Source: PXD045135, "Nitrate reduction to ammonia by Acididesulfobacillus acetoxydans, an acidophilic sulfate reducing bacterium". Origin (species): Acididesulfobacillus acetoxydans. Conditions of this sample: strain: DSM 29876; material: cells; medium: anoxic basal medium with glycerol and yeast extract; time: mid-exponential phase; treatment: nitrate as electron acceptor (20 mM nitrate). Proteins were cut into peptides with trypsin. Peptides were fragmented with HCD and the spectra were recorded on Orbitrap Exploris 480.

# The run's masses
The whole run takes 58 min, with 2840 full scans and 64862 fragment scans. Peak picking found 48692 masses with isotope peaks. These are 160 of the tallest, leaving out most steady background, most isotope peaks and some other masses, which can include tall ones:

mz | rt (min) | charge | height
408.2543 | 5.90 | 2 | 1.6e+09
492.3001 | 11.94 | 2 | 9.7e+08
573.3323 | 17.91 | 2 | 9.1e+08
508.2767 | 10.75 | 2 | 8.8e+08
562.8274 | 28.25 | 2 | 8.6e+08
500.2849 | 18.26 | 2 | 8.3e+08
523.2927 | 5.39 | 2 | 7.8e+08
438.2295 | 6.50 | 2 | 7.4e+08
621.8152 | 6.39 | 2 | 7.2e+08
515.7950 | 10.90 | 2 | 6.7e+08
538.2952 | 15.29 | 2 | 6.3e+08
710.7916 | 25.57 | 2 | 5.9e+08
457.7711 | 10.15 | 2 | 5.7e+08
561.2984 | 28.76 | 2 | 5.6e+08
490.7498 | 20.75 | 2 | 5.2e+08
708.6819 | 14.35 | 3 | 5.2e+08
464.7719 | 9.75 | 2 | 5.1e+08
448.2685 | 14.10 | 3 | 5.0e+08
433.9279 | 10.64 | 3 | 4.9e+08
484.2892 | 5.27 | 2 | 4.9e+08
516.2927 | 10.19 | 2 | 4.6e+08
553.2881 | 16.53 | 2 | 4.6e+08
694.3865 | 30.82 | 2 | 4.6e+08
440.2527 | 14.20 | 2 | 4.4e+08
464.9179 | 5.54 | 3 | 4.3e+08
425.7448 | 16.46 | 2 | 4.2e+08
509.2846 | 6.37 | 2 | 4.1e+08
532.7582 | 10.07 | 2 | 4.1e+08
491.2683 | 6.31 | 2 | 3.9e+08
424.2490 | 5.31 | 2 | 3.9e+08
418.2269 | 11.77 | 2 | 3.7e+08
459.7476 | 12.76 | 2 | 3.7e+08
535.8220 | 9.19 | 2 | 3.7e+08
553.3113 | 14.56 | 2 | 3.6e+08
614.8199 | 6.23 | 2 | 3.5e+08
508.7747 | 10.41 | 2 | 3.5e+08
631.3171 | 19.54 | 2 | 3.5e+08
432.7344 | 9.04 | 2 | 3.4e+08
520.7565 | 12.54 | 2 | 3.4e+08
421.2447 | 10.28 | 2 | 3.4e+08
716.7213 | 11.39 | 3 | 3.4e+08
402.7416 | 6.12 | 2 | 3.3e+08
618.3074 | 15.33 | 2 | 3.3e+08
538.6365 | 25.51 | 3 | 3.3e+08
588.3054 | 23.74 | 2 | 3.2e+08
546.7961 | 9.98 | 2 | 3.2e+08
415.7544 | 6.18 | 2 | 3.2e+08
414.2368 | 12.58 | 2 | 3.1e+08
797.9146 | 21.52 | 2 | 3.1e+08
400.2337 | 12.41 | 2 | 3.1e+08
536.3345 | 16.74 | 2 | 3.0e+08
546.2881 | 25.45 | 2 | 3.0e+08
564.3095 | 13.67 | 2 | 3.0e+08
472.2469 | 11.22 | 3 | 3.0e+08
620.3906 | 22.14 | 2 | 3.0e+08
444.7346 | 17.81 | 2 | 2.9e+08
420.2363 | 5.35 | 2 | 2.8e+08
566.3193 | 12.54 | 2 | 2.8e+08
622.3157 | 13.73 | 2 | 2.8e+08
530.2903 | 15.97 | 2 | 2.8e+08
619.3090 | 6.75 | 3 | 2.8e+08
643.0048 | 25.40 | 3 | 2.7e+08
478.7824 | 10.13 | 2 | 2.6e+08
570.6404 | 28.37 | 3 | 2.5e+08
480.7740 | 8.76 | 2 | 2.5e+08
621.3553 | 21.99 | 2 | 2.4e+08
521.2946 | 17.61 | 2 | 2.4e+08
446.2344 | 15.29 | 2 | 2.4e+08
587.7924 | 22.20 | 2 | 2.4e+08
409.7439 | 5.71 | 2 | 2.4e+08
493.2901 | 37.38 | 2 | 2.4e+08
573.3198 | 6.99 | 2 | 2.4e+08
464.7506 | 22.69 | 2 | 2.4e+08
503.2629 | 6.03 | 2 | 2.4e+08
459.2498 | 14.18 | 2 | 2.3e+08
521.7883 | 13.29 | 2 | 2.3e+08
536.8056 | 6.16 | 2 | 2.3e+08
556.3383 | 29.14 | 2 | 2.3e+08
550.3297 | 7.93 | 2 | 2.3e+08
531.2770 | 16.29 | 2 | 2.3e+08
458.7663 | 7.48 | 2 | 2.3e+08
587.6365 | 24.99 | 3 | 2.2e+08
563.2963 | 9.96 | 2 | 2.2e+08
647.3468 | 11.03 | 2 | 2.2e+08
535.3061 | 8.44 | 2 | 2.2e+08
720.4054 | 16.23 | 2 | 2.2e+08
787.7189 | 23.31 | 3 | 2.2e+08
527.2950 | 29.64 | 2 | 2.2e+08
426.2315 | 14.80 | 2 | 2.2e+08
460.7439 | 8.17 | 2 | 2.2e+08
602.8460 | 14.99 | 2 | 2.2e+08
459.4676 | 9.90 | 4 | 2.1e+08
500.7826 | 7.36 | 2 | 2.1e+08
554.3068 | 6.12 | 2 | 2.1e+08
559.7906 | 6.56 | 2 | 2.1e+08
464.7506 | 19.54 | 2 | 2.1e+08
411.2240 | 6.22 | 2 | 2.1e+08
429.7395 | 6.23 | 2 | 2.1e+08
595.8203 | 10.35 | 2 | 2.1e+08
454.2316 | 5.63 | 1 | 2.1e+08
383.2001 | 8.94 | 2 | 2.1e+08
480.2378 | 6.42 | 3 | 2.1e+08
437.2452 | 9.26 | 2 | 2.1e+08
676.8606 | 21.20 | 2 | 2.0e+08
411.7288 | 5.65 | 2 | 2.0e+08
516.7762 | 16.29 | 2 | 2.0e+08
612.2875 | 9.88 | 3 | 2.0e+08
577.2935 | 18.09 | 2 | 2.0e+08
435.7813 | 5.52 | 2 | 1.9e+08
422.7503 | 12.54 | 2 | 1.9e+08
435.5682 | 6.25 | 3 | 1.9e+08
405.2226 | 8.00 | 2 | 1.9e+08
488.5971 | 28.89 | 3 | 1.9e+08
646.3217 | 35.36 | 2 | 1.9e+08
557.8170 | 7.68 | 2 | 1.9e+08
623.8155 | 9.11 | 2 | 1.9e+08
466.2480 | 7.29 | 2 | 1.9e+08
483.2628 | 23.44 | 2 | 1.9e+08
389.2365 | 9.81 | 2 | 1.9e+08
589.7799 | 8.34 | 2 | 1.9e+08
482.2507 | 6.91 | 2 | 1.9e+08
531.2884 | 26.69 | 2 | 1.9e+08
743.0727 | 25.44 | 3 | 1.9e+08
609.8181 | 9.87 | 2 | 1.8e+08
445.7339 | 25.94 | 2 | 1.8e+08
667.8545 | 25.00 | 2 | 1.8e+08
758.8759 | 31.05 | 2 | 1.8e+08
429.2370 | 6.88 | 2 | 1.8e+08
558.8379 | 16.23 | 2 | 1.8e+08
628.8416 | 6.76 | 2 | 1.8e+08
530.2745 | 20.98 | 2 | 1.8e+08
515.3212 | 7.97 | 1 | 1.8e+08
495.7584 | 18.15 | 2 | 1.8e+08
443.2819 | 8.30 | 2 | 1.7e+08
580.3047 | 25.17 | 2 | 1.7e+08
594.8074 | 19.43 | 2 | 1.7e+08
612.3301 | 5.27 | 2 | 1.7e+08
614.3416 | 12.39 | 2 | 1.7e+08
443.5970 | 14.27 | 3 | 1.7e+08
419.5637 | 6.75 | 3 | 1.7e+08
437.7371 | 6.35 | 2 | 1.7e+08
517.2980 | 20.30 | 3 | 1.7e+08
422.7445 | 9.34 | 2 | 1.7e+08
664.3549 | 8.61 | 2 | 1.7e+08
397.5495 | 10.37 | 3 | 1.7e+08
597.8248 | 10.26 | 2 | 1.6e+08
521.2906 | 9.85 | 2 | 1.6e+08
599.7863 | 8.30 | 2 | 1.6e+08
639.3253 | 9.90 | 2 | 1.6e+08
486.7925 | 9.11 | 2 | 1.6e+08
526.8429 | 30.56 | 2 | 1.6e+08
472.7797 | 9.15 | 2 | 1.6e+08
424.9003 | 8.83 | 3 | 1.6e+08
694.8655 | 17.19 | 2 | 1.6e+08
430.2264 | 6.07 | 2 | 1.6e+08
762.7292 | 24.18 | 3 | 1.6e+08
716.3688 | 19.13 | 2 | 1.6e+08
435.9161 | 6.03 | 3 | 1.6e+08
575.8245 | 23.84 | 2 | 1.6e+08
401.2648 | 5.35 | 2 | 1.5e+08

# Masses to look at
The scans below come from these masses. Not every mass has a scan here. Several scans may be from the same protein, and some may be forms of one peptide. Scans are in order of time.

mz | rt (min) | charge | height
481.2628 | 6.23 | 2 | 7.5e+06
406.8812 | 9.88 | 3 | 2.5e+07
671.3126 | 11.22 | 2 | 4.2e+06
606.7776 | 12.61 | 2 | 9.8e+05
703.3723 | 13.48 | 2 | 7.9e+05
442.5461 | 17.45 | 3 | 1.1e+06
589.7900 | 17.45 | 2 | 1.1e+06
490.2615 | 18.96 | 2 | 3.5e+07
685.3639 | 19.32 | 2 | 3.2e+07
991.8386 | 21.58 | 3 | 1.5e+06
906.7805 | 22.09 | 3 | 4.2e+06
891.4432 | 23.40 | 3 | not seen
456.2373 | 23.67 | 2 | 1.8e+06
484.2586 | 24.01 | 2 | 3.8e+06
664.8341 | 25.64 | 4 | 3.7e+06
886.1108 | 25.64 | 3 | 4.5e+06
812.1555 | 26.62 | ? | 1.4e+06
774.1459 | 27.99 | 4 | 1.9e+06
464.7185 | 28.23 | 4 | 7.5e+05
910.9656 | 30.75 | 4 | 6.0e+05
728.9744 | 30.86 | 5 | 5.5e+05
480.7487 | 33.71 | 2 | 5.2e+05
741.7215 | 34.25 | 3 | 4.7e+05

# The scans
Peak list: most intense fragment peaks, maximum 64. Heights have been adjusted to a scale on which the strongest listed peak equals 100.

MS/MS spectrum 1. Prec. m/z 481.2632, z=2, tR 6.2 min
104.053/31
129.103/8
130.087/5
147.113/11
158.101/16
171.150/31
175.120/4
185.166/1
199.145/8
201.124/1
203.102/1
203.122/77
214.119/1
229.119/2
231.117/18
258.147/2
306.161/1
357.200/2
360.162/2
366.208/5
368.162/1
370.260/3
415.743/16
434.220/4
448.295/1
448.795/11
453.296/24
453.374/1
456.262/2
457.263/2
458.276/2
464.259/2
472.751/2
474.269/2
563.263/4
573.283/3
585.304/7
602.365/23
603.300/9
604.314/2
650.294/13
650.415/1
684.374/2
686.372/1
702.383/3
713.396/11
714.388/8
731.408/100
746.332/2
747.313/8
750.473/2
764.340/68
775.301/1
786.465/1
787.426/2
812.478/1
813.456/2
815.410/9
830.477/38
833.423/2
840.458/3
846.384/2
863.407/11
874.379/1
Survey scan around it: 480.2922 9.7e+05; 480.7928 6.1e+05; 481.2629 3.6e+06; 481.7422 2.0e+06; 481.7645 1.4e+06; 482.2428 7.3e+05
Fragment matches:
y(1) +K	147.11
y(5)	602.37
y(6) +E	731.41
y(6)^2	366.21
y(7) +V	830.48
y(7)^2	415.74
b(2) +MV	231.12
b(3) +E	360.16
b(5) +GR	573.28
b(6) +I	686.37
b(7) +E	815.41
y(1)-H2O	129.10
y(1)-NH3	130.09
y(2)-H2O	258.15
y(6)-H2O	713.40
y(6)-NH3	714.39
y(6)-H2O^2	357.20
y(7)-NH3	813.46
a(2)	203.12
p-NH3^2	472.75
VE-CO internal	201.12
VE internal	229.12
EGRI internal	456.26
M immonium	104.05
Call: MVEGRIEK
Estimated probability: 0.99
Probably mixed in: VVNSEQMR, charge 2, m/z 481.74; its peaks: y(1) 175.12, b(2) 199.15, y(2) 306.16, y(3) 434.22, y(4) 563.26, y(5) 650.29, y(6) 764.34, y(7) 863.41

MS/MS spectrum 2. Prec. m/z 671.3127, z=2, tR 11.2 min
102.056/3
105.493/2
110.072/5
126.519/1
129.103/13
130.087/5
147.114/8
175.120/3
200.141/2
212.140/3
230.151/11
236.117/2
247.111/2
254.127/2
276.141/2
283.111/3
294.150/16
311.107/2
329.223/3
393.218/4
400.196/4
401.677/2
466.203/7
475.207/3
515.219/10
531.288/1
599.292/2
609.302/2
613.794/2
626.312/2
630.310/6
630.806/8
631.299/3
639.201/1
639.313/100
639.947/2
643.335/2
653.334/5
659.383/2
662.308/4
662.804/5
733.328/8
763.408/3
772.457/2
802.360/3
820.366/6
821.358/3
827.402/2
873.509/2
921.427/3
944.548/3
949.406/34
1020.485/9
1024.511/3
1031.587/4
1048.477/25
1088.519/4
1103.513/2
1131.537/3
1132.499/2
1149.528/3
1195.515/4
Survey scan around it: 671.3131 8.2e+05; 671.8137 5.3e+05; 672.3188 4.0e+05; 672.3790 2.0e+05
Fragment matches:
y(1) +K	147.11
y(2) +M(ox)	294.15
y(3) +V	393.22
y(7)	827.40
b(3) +RQD	400.20
b(4) +D	515.22
b(6) +FA	733.33
b(7) +S	820.37
b(8) +E	949.41
b(8)^2	475.21
b(9) +V	1048.48
b(10) +M(ox)	1195.52
y(1)-H2O	129.10
y(1)-NH3	130.09
y(2)-CH4SO	230.15
y(2)-H2O	276.14
y(3)-CH4SO	329.22
b(7)-H2O	802.36
b(7)-H2O^2	401.68
b(8)-H2O^2	466.20
a(9)	1020.49
p-CH4SO^2	639.31
p-H2O^2	662.31
p-NH3^2	662.80
E immonium	102.06
Call: RQDDFASEVM(ox)K
Estimated probability: 0.99

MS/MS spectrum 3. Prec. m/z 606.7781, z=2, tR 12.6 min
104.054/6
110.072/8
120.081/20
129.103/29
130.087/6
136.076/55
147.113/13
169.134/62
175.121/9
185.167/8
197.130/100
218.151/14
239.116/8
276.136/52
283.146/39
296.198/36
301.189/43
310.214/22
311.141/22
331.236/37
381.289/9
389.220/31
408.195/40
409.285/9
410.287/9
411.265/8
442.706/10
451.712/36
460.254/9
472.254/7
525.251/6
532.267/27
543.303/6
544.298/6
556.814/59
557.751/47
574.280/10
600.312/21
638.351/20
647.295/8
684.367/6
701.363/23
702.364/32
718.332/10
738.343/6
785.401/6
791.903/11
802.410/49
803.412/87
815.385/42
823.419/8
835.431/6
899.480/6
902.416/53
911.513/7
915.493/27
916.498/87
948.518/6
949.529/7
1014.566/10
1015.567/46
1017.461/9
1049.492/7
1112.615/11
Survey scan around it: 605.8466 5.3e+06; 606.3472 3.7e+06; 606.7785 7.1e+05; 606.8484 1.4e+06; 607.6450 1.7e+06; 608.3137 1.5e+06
Fragment matches:
y(1) +R	175.12
y(4) +HGY	532.27
y(5) +D	647.30
y(6) +A	718.33
y(7) +P	815.39
y(7)^2	408.20
y(8) +S	902.42
y(8)^2	451.71
y(9) +F	1049.49
y(9)^2	525.25
b(2) +YF	311.14
y(8)-H2O^2	442.71
a(2)	283.15
H immonium	110.07
F immonium	120.08
Y immonium	136.08
Call: YFSPADHGYR
Estimated probability: 0.99
Probably mixed in: VPVITTGAGNPGK, charge 2, m/z 605.85; its peaks: y(1) 147.11, b(2) 197.13, b(3) 296.20, y(3) 301.19, b(4) 409.29, y(5) 472.25, y(7) 600.31, y(8) 701.36, y(9) 802.41, y(10) 915.49, y(11) 1014.57

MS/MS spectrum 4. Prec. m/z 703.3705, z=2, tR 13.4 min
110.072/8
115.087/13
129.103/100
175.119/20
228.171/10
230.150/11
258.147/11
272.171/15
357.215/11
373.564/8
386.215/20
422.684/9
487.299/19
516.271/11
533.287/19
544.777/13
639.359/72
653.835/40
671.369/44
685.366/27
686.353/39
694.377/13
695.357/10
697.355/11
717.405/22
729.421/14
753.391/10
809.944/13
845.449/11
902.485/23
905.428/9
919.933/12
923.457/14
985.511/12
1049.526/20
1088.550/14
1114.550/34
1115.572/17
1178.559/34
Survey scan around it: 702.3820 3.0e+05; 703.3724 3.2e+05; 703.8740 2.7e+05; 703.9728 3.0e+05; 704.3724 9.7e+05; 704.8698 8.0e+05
Fragment matches:
y(1) +R	175.12
y(4) +GPG	386.22
y(5) +F	533.29
y(7) +AL	717.41
y(9) +GQ	902.49
y(10) +M(ox)	1049.53
y(11) +E	1178.56
y(12)^2 +K	653.84
b(2) +VK	228.17
b(3) +E	357.22
p-CH4SO^2	671.37
Call: VKEM(ox)GQALFGPGR
Estimated probability: 0.99

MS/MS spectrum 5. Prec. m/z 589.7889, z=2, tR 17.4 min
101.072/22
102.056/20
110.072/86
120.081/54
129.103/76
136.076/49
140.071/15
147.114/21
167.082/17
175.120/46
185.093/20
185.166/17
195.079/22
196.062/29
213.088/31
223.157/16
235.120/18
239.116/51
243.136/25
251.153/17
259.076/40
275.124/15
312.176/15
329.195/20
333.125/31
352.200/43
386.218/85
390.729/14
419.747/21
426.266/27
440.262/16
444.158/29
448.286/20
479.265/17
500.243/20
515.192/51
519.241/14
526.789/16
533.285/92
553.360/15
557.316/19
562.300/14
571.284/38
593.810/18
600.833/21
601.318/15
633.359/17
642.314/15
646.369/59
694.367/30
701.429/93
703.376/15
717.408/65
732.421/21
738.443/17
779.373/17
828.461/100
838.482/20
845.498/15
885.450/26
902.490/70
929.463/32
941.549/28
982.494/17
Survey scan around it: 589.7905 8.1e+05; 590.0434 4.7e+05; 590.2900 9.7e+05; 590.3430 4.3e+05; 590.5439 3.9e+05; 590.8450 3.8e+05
Compared with scan 4, the neutral mass is about 227.16 Da lighter. The peaks in common include that scan's y(1), y(4), y(5), y(7) and y(9).
Fragment matches:
y(1) +R	175.12
y(3) +PG	329.20
y(4) +G	386.22
y(5) +F	533.29
y(6) +L	646.37
y(7) +A	717.41
y(9) +GQ	902.49
b(2)-CH4SO	213.09
b(2)-H2O	259.08
b(4)-H2O	444.16
b(5)-H2O	515.19
a(1)	102.06
M(ox)GQ internal	333.13
Q immonium	101.07
F immonium	120.08
Call: EM(ox)GQALFGPGR
Estimated probability: 0.99

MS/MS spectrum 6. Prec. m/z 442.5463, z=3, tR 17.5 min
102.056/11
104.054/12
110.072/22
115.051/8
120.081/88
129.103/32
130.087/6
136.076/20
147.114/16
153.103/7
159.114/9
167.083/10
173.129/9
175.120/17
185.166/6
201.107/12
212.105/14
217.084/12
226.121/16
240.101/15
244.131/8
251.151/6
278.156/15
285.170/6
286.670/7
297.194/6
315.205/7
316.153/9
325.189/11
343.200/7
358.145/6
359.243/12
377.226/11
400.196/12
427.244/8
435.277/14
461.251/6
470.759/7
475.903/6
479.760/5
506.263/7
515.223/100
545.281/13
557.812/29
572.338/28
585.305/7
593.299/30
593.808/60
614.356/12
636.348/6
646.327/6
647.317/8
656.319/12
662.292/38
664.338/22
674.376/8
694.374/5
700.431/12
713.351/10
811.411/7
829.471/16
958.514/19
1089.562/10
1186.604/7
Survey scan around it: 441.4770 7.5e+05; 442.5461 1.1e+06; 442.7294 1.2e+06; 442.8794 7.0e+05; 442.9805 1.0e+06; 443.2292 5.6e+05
Against scan 2, the neutral mass is about 15.99 Da lighter. Shared peaks include that scan's b(3), b(4) and y(1). Moved by the same mass: that scan's y(2) to 278.16, y(3) to 377.23, y(7) to 811.41.
Fragment matches:
y(1) +K	147.11
y(2) +M	278.16
y(3) +V	377.23
y(4) +E	506.26
y(5) +S	593.30
y(6) +A	664.34
y(7) +F	811.41
b(2) +RQ	285.17
b(3) +D	400.20
b(4) +D	515.22
b(5) +F	662.29
y(1)-H2O	129.10
y(1)-NH3	130.09
y(6)-H2O	646.33
y(6)-NH3	647.32
SEV internal	316.15
E immonium	102.06
M immonium	104.05
F immonium	120.08
Call: RQDDFASEVMK
Estimated probability: 0.99

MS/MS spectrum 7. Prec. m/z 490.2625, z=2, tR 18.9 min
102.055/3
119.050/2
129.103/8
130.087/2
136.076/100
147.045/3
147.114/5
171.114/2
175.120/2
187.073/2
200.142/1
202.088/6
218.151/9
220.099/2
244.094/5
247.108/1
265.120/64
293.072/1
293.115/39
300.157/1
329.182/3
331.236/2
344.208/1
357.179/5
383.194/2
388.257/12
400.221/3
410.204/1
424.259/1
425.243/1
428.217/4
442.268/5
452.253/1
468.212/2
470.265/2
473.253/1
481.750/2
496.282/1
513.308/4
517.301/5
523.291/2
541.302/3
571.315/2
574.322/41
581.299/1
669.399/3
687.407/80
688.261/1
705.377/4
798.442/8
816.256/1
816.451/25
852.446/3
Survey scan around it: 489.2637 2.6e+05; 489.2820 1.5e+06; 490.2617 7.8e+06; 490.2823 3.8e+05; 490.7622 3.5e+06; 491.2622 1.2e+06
Fragment matches:
y(1) +K	147.11
y(2) +A	218.15
y(3) +L	331.24
y(4) +G	388.26
y(5) +E	517.30
y(6) +G	574.32
y(7) +L	687.41
y(7)^2	344.21
y(8) +E	816.45
b(2) +YE	293.12
y(1)-H2O	129.10
y(1)-NH3	130.09
y(2)-H2O	200.14
y(7)-H2O	669.40
y(8)-H2O	798.44
a(2)	265.12
p-NH3^2	481.75
LG internal	171.11
GE internal	187.07
GEG internal	244.09
ELG internal	300.16
LGEG internal	357.18
E immonium	102.06
Y immonium	136.08
Call: YELGEGLAK
Estimated probability: 0.99

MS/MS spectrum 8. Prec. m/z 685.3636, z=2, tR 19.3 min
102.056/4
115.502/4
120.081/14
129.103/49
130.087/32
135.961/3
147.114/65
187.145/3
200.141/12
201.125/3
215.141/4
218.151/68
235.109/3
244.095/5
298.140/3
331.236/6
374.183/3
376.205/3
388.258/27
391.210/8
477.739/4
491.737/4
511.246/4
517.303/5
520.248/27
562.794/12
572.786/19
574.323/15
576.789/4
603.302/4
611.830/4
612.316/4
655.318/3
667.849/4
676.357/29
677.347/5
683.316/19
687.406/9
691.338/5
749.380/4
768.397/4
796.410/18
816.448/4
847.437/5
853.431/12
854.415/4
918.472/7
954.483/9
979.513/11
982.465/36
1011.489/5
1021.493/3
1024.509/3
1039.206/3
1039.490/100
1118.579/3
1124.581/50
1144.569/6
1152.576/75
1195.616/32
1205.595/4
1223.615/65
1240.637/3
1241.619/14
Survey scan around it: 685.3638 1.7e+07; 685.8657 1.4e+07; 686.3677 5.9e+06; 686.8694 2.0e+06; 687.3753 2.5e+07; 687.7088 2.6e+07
Against scan 7, this peptide measures about 390.20 Da heavier. The peaks in common include that scan's y(1), y(2), y(3), y(4), y(5), y(6), y(7) and y(8). Moved by the same mass: that scan's b(2) to 683.32 (b(5) here).
Fragment matches:
y(1) +K	147.11
y(2) +A	218.15
y(3) +L	331.24
y(4) +G	388.26
y(5) +E	517.30
y(6) +G	574.32
y(7) +L	687.41
y(8) +E	816.45
y(9) +Y	979.51
y(11)^2 +SR	611.83
b(2) +FS	235.11
b(3) +R	391.21
b(5) +YE	683.32
b(6) +L	796.41
b(7) +G	853.43
b(8) +E	982.47
b(8)^2	491.74
b(9) +G	1039.49
b(9)^2	520.25
b(10) +L	1152.58
b(10)^2	576.79
b(11) +A	1223.62
b(11)^2	612.32
y(1)-H2O	129.10
y(1)-NH3	130.09
y(2)-H2O	200.14
y(2)-NH3	201.13
y(10)-NH3	1118.58
b(3)-NH3	374.18
b(9)-H2O	1021.49
b(9)-H2O^2	511.25
b(11)-H2O	1205.60
b(11)-H2O^2	603.30
a(9)	1011.49
a(10)	1124.58
a(11)	1195.62
p-H2O^2	676.36
GEG internal	244.10
E immonium	102.06
F immonium	120.08
Call: FSRYELGEGLAK
Estimated probability: 0.99
Probably mixed in: LLPEAGVSVGESGR, charge 2, m/z 685.87; its peaks: y(7) 691.34, y(9) 847.44, y(10) 918.47, y(12) 1144.57

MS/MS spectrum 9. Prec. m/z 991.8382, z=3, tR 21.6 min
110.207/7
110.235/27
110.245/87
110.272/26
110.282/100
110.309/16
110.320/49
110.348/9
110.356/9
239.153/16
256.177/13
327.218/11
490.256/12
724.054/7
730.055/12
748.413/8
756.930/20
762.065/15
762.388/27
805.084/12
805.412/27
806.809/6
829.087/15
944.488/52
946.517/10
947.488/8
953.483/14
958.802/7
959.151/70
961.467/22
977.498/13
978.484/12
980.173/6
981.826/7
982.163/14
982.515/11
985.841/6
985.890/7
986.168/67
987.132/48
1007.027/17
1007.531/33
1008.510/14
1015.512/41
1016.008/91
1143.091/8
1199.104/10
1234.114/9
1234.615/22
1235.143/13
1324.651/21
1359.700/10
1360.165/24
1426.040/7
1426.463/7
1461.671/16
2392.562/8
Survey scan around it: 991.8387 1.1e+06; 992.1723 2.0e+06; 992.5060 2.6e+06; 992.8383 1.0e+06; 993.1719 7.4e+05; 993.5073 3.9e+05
Fragment matches:
y(5)	490.26
y(9)	961.47
y(15)	1461.67
y(19)^2	1015.51
b(2) +VR	256.18
b(3) +A	327.22
b(9)	944.49
b(13)^2	756.93
b(19)^2	1007.03
b(2)-NH3	239.15
b(13)-NH3^2	748.41
b(23)-NH3^2	1234.11
p-H2O^3	985.84
p-NH3^3	986.17
b(19)^2+i	1007.53
y(19)^2+i	1016.01
b(23)-NH3^2+i	1234.62
Call: VRAPYKGGDLWLRPGSGSDRDEAPSTSV
Estimated probability: 0.60

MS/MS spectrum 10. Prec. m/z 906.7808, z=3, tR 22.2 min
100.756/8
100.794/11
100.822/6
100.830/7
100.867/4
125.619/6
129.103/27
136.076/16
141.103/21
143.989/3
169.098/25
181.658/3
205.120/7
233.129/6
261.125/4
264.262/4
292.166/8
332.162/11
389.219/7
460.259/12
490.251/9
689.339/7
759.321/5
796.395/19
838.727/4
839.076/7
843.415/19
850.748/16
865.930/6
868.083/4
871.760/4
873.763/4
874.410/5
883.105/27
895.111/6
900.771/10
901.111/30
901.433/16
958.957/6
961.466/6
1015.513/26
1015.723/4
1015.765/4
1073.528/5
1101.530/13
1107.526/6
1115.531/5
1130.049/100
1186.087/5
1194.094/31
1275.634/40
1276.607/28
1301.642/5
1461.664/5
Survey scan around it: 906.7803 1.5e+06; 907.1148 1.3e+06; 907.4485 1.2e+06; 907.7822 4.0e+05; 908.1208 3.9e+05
Fragment matches:
y(2) +SV	205.12
y(5) +PST	490.25
y(9)	961.47
y(15)	1461.66
y(17)^2 +LR	865.93
y(18)^2 +W	958.96
y(19)^2 +L	1015.51
y(21)^2 +GD	1101.53
y(22)^2 +G	1130.05
y(23)^2 +K	1194.09
y(23)^3	796.40
y(24)^2 +Y	1275.63
y(24)^3	850.75
y(25)^3 +P	883.11
b(2) +AP	169.10
b(3) +Y	332.16
b(4) +K	460.26
b(7) +GGD	689.34
a(2)	141.10
p-H2O^3	900.77
p-NH3^3	901.11
PY-CO internal	233.13
PY internal	261.13
YK internal	292.17
PYK internal	389.22
Y immonium	136.08
Call: APYKGGDLWLRPGSGSDRDEAPSTSV
Estimated probability: 0.90

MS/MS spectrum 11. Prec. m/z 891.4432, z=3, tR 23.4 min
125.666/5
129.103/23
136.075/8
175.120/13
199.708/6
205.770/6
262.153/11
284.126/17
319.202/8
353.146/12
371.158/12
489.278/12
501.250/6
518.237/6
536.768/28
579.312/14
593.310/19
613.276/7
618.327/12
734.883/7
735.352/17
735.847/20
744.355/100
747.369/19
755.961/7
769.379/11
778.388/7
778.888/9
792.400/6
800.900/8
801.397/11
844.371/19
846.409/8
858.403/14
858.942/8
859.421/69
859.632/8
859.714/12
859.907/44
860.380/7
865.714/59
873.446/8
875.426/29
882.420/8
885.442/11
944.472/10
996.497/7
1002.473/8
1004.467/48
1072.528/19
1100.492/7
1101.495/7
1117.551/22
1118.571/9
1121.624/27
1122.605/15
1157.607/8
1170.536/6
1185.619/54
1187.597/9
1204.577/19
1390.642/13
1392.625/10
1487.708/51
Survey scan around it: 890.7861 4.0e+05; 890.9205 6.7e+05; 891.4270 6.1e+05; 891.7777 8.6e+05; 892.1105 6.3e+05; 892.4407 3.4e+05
Fragment matches:
y(1) +R	175.12
y(2) +S	262.15
y(4) +NI	489.28
y(5) +E	618.33
y(6) +E	747.37
y(7) +Q	875.43
y(8) +E	1004.47
y(9) +I	1117.55
y(10) +S	1204.58
y(12) +GE	1390.64
y(13) +P	1487.71
y(13)^2	744.36
y(14)^2 +L	800.90
b(8)	944.47
b(9)^2 +G	501.25
b(10) +A	1072.53
b(10)^2	536.77
b(11) +L	1185.62
b(11)^2	593.31
b(15)^2	778.39
y(7)-NH3	858.40
y(13)-H2O^2	735.35
y(13)-NH3^2	735.85
b(15)-H2O^2	769.38
p-H2O^3	885.44
PGE internal	284.13
PGES internal	371.16
b(15)^2+i	778.89
y(14)^2+i	801.40
Call: VKDAHM(ox)FVGALPGESIEQEENISR
Estimated probability: 0.99

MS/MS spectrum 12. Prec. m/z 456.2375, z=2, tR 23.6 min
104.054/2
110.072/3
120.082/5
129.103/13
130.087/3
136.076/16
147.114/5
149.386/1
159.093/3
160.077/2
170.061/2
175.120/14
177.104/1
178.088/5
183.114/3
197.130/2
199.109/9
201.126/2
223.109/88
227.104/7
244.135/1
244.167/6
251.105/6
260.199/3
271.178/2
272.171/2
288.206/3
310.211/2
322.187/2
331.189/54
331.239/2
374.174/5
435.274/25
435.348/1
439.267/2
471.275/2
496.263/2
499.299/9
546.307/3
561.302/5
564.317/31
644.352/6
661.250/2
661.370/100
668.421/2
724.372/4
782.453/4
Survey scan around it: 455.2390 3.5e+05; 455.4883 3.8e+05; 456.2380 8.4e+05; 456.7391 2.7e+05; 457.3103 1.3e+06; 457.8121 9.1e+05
Fragment matches:
y(1) +R	175.12
y(2) +L	288.21
y(3) +F	435.27
y(4) +E	564.32
y(5) +P	661.37
y(5)^2	331.19
b(2) +SY	251.11
y(2)-NH3	271.18
y(4)-H2O	546.31
y(5)-H2O^2	322.19
a(2)	223.11
PE-CO internal	199.11
PE internal	227.10
PEF internal	374.17
F immonium	120.08
Y immonium	136.08
Call: SYPEFLR
Estimated probability: 0.99

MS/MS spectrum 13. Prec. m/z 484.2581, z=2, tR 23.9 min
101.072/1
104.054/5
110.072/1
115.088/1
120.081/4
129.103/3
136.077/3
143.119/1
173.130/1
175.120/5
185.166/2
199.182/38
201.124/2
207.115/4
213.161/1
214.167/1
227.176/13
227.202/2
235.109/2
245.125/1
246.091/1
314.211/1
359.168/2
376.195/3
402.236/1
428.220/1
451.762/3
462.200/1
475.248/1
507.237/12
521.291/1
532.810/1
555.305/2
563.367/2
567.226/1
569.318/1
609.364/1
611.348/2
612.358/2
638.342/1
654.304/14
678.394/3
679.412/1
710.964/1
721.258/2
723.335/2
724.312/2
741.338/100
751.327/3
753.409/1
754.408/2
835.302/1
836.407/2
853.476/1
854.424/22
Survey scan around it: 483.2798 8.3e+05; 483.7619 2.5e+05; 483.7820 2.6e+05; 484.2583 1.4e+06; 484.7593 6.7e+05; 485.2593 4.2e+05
Fragment matches:
y(1) +R	175.12
y(3) +NS	376.20
y(4) +M	507.24
y(5) +F	654.30
y(6) +S	741.34
y(7) +L	854.42
b(2) +IL	227.18
b(3) +S	314.21
y(2)-NH3	245.13
y(3)-NH3	359.17
y(6)-NH3	724.31
y(7)-H2O	836.41
a(2)	199.18
p-H2O^2	475.25
LS-CO internal	173.13
LS internal	201.12
SF-CO internal	207.12
SF internal	235.11
MN internal	246.09
M immonium	104.05
F immonium	120.08
Call: ILSFMNSR
Estimated probability: 0.99

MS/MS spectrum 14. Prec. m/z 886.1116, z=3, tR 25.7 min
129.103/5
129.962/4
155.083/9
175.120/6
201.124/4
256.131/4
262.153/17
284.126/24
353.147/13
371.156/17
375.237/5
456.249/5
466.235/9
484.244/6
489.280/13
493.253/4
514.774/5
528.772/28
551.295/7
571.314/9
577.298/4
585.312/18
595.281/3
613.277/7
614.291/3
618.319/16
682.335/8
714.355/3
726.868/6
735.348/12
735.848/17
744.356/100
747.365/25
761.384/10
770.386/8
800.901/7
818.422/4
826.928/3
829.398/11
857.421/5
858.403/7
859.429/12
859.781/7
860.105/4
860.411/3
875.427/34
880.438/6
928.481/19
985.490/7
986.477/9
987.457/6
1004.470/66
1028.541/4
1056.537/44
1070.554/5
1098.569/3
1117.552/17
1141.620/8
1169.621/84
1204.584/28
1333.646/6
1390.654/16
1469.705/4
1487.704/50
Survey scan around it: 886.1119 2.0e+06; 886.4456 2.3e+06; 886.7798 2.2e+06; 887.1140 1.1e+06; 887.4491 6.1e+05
Against scan 11, the neutral mass is about 15.99 Da lighter. Recurring here: scan 11's y(7), y(8), y(9), y(10), y(12), y(13), y(13)^2 and y(14)^2. Moved by the same mass, divided by the ion's charge: scan 11's b(8) to 928.48, b(9)^2 to 493.25, b(10) to 1056.54, b(10)^2 to 528.77, b(11) to 1169.62.
Fragment matches:
y(1) +R	175.12
y(2) +S	262.15
y(3) +I	375.24
y(4) +N	489.28
y(5) +E	618.32
y(6) +E	747.37
y(7) +Q	875.43
y(8) +E	1004.47
y(9) +I	1117.55
y(10) +S	1204.58
y(11) +E	1333.65
y(12) +G	1390.65
y(13) +P	1487.70
y(13)^2	744.36
y(14)^2 +L	800.90
b(5)	551.30
b(6) +M	682.34
b(7) +F	829.40
b(8) +V	928.48
b(9) +G	985.49
b(9)^2	493.25
b(10) +A	1056.54
b(10)^2	528.77
b(11) +L	1169.62
b(11)^2	585.31
b(14)^2 +PGE	726.87
b(15)^2 +S	770.39
b(16)^2 +I	826.93
y(7)-H2O	857.42
y(7)-NH3	858.40
y(8)-NH3	987.46
y(13)-H2O	1469.71
y(13)-H2O^2	735.35
y(13)-NH3^2	735.85
b(9)-H2O^2	484.24
b(15)-H2O^2	761.38
b(16)-NH3^2	818.42
a(10)	1028.54
a(11)	1141.62
p-NH3^3	880.44
PG internal	155.08
SI internal	201.12
PGE internal	284.13
PGES internal	371.16
Call: VKDAHMFVGALPGESIEQEENISR
Estimated probability: 0.99

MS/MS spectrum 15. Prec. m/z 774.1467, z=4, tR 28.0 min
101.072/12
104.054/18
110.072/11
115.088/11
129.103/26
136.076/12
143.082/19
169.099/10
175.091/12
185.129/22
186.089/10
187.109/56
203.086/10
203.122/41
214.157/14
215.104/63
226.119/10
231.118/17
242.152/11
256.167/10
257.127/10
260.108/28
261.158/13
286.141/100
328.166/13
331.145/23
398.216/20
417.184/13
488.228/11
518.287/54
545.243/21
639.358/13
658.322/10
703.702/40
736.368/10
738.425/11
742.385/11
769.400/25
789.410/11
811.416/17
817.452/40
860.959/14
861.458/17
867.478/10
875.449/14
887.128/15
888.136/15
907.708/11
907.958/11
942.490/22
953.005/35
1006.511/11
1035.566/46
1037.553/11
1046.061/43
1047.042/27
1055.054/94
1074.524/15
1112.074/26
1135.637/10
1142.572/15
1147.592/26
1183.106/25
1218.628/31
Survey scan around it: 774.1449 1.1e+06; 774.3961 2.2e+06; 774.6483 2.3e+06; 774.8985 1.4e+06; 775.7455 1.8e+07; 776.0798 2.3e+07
Fragment matches:
y(2) +NK	261.16
y(3) +H	398.22
y(5) +LQ	639.36
y(6) +V	738.43
y(7) +E	867.48
y(9) +PA	1035.57
y(9)^2	518.29
y(14)^2	811.42
y(15)^2 +V	860.96
y(16)^2 +Y	942.49
y(17)^2 +Q	1006.51
y(18)^2 +P	1055.05
y(18)^3	703.70
y(19)^2 +N	1112.07
y(20)^2 +A	1147.59
y(21)^2 +A	1183.11
y(22)^2 +A	1218.63
b(2) +DV	215.10
b(3) +A	286.14
b(4) +M	417.18
b(5) +Q	545.24
b(6) +I	658.32
y(1)-H2O	129.10
a(2)	187.11
AA-CO internal	115.09
AA internal	143.08
PA internal	169.10
AM-CO internal	175.09
IA internal	185.13
AN internal	186.09
AM internal	203.09
QI-CO internal	214.16
PQ internal	226.12
QI internal	242.15
IAA internal	256.17
AAN internal	257.13
MQ internal	260.11
AAAN internal	328.17
AMQ internal	331.15
Q immonium	101.07
M immonium	104.05
H immonium	110.07
Y immonium	136.08
y(15)^2+i	861.46
Call: DVAMQIAAANPQYVSREDVPAEVLQHNK
Estimated probability: 0.99

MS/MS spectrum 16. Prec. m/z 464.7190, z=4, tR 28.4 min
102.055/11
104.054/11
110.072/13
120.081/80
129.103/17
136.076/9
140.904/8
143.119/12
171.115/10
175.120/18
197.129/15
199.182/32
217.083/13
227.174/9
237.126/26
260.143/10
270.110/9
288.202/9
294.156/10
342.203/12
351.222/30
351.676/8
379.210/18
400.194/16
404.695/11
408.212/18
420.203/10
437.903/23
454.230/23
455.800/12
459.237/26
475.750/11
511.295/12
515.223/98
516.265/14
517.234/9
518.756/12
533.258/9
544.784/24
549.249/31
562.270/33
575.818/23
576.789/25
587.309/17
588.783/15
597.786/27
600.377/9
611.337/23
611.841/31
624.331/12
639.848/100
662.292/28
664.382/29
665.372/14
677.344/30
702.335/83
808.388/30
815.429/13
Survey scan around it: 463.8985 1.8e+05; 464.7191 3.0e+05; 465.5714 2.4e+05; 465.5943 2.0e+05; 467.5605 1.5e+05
Against scan 6, the neutral mass is about 530.23 Da heavier. The peaks in common include that scan's b(3), b(4) and b(5). Moved by the same mass: that scan's y(1) to 677.34 (y(5) here), y(2) to 808.39 (y(6) here).
Fragment matches:
y(1) +R	175.12
y(3) +MN	420.20
y(4) +E	549.25
y(5) +K	677.34
y(6) +M	808.39
y(6)^2	404.70
y(7)^2 +V	454.23
y(8)^2 +E	518.76
y(9)^2 +S	562.27
y(10)^2 +A	597.79
b(3) +RQD	400.19
b(4) +D	515.22
b(5) +F	662.29
y(10)-H2O^2	588.78
E immonium	102.06
M immonium	104.05
F immonium	120.08
Call: RQDDFASEVMKEMNR
Estimated probability: 0.99

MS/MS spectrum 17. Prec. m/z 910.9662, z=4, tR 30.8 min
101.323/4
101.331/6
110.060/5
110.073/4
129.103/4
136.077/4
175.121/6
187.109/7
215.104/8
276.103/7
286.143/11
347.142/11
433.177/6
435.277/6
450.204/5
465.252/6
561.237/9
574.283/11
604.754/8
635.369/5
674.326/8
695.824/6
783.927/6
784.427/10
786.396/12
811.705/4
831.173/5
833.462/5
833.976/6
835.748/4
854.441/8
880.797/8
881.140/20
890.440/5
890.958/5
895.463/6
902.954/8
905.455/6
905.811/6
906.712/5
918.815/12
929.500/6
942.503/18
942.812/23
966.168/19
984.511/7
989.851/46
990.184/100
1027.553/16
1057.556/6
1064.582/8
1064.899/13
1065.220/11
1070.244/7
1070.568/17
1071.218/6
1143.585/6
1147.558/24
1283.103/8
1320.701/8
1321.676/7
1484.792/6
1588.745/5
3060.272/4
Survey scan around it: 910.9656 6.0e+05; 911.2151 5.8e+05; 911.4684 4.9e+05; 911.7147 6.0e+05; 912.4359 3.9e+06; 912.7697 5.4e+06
Fragment matches:
y(1) +R	175.12
y(3) +IF	435.28
y(7)	929.50
y(7)^2	465.25
y(8) +Q	1057.56
y(10)^2 +VL	635.37
y(13)^2 +PAE	783.93
y(14)^2 +V	833.46
y(22)^2	1320.70
y(22)^3	880.80
y(23)^3 +N	918.82
y(24)^3 +A	942.50
y(25)^3 +A	966.17
y(26)^3 +A	989.85
y(27)^3 +I	1027.55
y(28)^3 +Q	1070.24
b(2) +DV	215.10
b(3) +A	286.14
b(4) +M(ox)	433.18
b(5) +Q	561.24
b(6) +I	674.33
a(2)	187.11
p-NH3^4	906.71
AM(ox)Q internal	347.14
H immonium	110.07
Y immonium	136.08
y(13)^2+i	784.43
y(26)^3+i	990.18
Call: DVAM(ox)QIAAANPQYVSREDVPAEVLQHNKDIFR
Estimated probability: 0.99

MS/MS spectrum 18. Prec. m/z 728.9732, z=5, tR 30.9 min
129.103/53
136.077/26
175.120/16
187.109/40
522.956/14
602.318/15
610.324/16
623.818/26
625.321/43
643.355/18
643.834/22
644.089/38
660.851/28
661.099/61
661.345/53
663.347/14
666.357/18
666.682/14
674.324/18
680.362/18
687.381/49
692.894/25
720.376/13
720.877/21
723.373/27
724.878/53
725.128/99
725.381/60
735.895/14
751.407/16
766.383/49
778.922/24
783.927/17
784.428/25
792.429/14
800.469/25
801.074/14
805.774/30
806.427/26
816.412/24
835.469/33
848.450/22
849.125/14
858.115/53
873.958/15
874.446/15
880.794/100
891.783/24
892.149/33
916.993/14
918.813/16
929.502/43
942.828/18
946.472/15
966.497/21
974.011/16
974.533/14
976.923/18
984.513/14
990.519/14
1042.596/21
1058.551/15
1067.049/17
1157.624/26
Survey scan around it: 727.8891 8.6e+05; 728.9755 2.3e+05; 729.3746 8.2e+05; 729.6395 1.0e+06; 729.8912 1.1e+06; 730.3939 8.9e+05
Same neutral mass as scan 17, at another charge and at about the same time. Shared peaks include scan 17's b(6), y(1), y(7), y(13)^2, y(22)^3 and y(23)^3.
Fragment matches:
y(1) +R	175.12
y(7)	929.50
y(13)^2	783.93
y(13)^3	522.96
y(19)^3	751.41
y(21)^3 +QY	848.45
y(22)^3 +P	880.79
y(23)^3 +N	918.81
b(6)	674.32
b(6)-CH4SO	610.32
a(2)	187.11
p-H2O^5	725.38
Y immonium	136.08
y(13)^2+i	784.43
Call: DVAM(ox)QIAAANPQYVSREDVPAEVLQHNKDIFR
Estimated probability: 0.90
Probably mixed in: RVDKVNAGENYIGDVKDIELGDLVQR, charge 4, m/z 729.64; its peaks: y(6) 687.38, y(7) 800.47, y(9) 1042.60, y(10) 1157.62

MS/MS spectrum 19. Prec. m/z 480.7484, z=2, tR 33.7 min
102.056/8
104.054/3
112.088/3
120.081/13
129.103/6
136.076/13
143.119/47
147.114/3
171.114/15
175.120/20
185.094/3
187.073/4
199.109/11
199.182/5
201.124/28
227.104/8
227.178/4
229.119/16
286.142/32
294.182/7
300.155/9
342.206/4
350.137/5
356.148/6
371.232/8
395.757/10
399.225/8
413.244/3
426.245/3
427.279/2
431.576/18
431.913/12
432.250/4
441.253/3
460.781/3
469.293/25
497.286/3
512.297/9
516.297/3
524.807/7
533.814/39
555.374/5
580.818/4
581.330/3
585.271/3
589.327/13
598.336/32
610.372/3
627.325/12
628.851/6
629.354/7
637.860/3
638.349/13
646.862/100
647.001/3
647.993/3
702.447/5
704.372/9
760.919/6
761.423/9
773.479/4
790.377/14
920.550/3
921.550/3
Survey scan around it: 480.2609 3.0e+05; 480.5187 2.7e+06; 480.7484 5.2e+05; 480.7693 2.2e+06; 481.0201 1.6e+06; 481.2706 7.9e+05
Fragment matches:
y(1) +K	147.11
y(2) +F	294.18
y(3) +F	441.25
y(4) +A	512.30
y(5) +D	627.33
y(6) +Y	790.38
b(2) +GL	171.11
y(1)-H2O	129.10
a(2)	143.12
F immonium	120.08
Y immonium	136.08
Call: GLYDAFFK
Estimated probability: 0.98

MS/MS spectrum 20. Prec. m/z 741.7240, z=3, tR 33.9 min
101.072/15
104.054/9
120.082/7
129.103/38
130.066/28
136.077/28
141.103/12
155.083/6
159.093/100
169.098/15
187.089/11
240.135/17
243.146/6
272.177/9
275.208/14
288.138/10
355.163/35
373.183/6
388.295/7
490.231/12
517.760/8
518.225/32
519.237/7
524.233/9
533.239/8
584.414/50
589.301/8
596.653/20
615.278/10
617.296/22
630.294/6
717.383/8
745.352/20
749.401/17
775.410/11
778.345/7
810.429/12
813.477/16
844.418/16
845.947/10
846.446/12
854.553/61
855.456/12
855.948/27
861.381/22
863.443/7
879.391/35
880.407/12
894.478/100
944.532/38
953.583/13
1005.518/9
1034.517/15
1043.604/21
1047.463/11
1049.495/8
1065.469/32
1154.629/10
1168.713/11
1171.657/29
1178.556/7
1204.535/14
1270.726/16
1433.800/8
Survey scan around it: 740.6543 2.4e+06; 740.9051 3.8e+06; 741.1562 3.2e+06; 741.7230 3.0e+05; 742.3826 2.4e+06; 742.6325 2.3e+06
Fragment matches:
y(6)	749.40
y(7) +N	863.44
y(9) +AA	1005.52
b(7)	775.41
b(9) +MQ	1034.52
b(9)^2	517.76
Q immonium	101.07
M immonium	104.05
F immonium	120.08
Y immonium	136.08
Call: SFVRDVAMQIAAANPQYVSR
Estimated probability: 0.90
Probably mixed in: NKEQDYTWIPAADYVQVMNDPVLKK, charge 4, m/z 742.13; its peaks: b(2) 243.15, y(2) 275.21, y(3) 388.30, y(5) 584.41, b(5) 615.28, b(6) 778.35, b(7) 879.39, y(8) 944.53, y(9) 1043.60, b(8) 1065.47, y(10) 1171.66, b(9) 1178.56, y(11) 1270.73, y(12) 1433.80

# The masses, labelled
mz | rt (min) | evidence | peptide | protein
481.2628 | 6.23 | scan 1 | MVEGRIEK | tsf
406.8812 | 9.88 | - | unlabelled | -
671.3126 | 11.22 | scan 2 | RQDDFASEVM(ox)K | tsf
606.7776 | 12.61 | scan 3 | YFSPADHGYR | Chemotaxis receptor methyltransferase CheR, N-terminal (A0A8S0Y4S7)
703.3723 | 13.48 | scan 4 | VKEM(ox)GQALFGPGR | Multimeric flavodoxin WrbA (A0A8S0W8M1)
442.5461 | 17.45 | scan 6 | RQDDFASEVMK | tsf
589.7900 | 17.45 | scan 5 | EM(ox)GQALFGPGR | Multimeric flavodoxin WrbA (A0A8S0W8M1)
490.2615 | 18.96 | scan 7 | YELGEGLAK | tsf
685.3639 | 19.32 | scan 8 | FSRYELGEGLAK | tsf
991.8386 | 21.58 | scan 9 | VRAPYKGGDLWLRPGSGSDRDEAPSTSV (uncertain) | Multimeric flavodoxin WrbA (A0A8S0W8M1), if the peptide is right
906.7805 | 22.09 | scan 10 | APYKGGDLWLRPGSGSDRDEAPSTSV | Multimeric flavodoxin WrbA (A0A8S0W8M1)
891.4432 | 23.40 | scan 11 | VKDAHM(ox)FVGALPGESIEQEENISR | Multimeric flavodoxin WrbA (A0A8S0W8M1)
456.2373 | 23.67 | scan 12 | SYPEFLR | Chemotaxis receptor methyltransferase CheR, N-terminal (A0A8S0Y4S7)
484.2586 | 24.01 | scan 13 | ILSFMNSR | Chemotaxis receptor methyltransferase CheR, N-terminal (A0A8S0Y4S7)
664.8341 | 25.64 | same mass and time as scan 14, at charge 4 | VKDAHMFVGALPGESIEQEENISR | Multimeric flavodoxin WrbA (A0A8S0W8M1)
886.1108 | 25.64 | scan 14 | VKDAHMFVGALPGESIEQEENISR | Multimeric flavodoxin WrbA (A0A8S0W8M1)
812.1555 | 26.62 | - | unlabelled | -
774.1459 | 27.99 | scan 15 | DVAMQIAAANPQYVSREDVPAEVLQHNK | tsf
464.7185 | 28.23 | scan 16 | RQDDFASEVMKEMNR | tsf
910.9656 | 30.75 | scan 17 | DVAM(ox)QIAAANPQYVSREDVPAEVLQHNKDIFR | tsf
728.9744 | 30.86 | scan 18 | DVAM(ox)QIAAANPQYVSREDVPAEVLQHNKDIFR | tsf
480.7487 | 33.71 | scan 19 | GLYDAFFK | Chemotaxis receptor methyltransferase CheR, N-terminal (A0A8S0Y4S7)
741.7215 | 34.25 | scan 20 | SFVRDVAMQIAAANPQYVSR | tsf

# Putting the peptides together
- Scans 1, 2, 6, 7, 8, 15, 16, 17, 18 and 20: 8 peptides of Elongation factor Ts (tsf, A0A8S0WQD7). These scans cover residues 93-128, 144-151 and 191-217 of its 217 residues.
- Scans 3, 12, 13 and 19: 4 peptides of Chemotaxis receptor methyltransferase CheR, N-terminal (DEACI_4018, A0A8S0Y4S7). These scans cover residues 45-52, 56-62, 69-76 and 175-184 of its 271 residues.
- Scans 4, 5, 10, 11 and 14: 4 peptides of Multimeric flavodoxin WrbA (DEACI_2590, A0A8S0W8M1). These scans cover residues 146-182 and 266-291 of its 291 residues. Scan 9 may belong here too.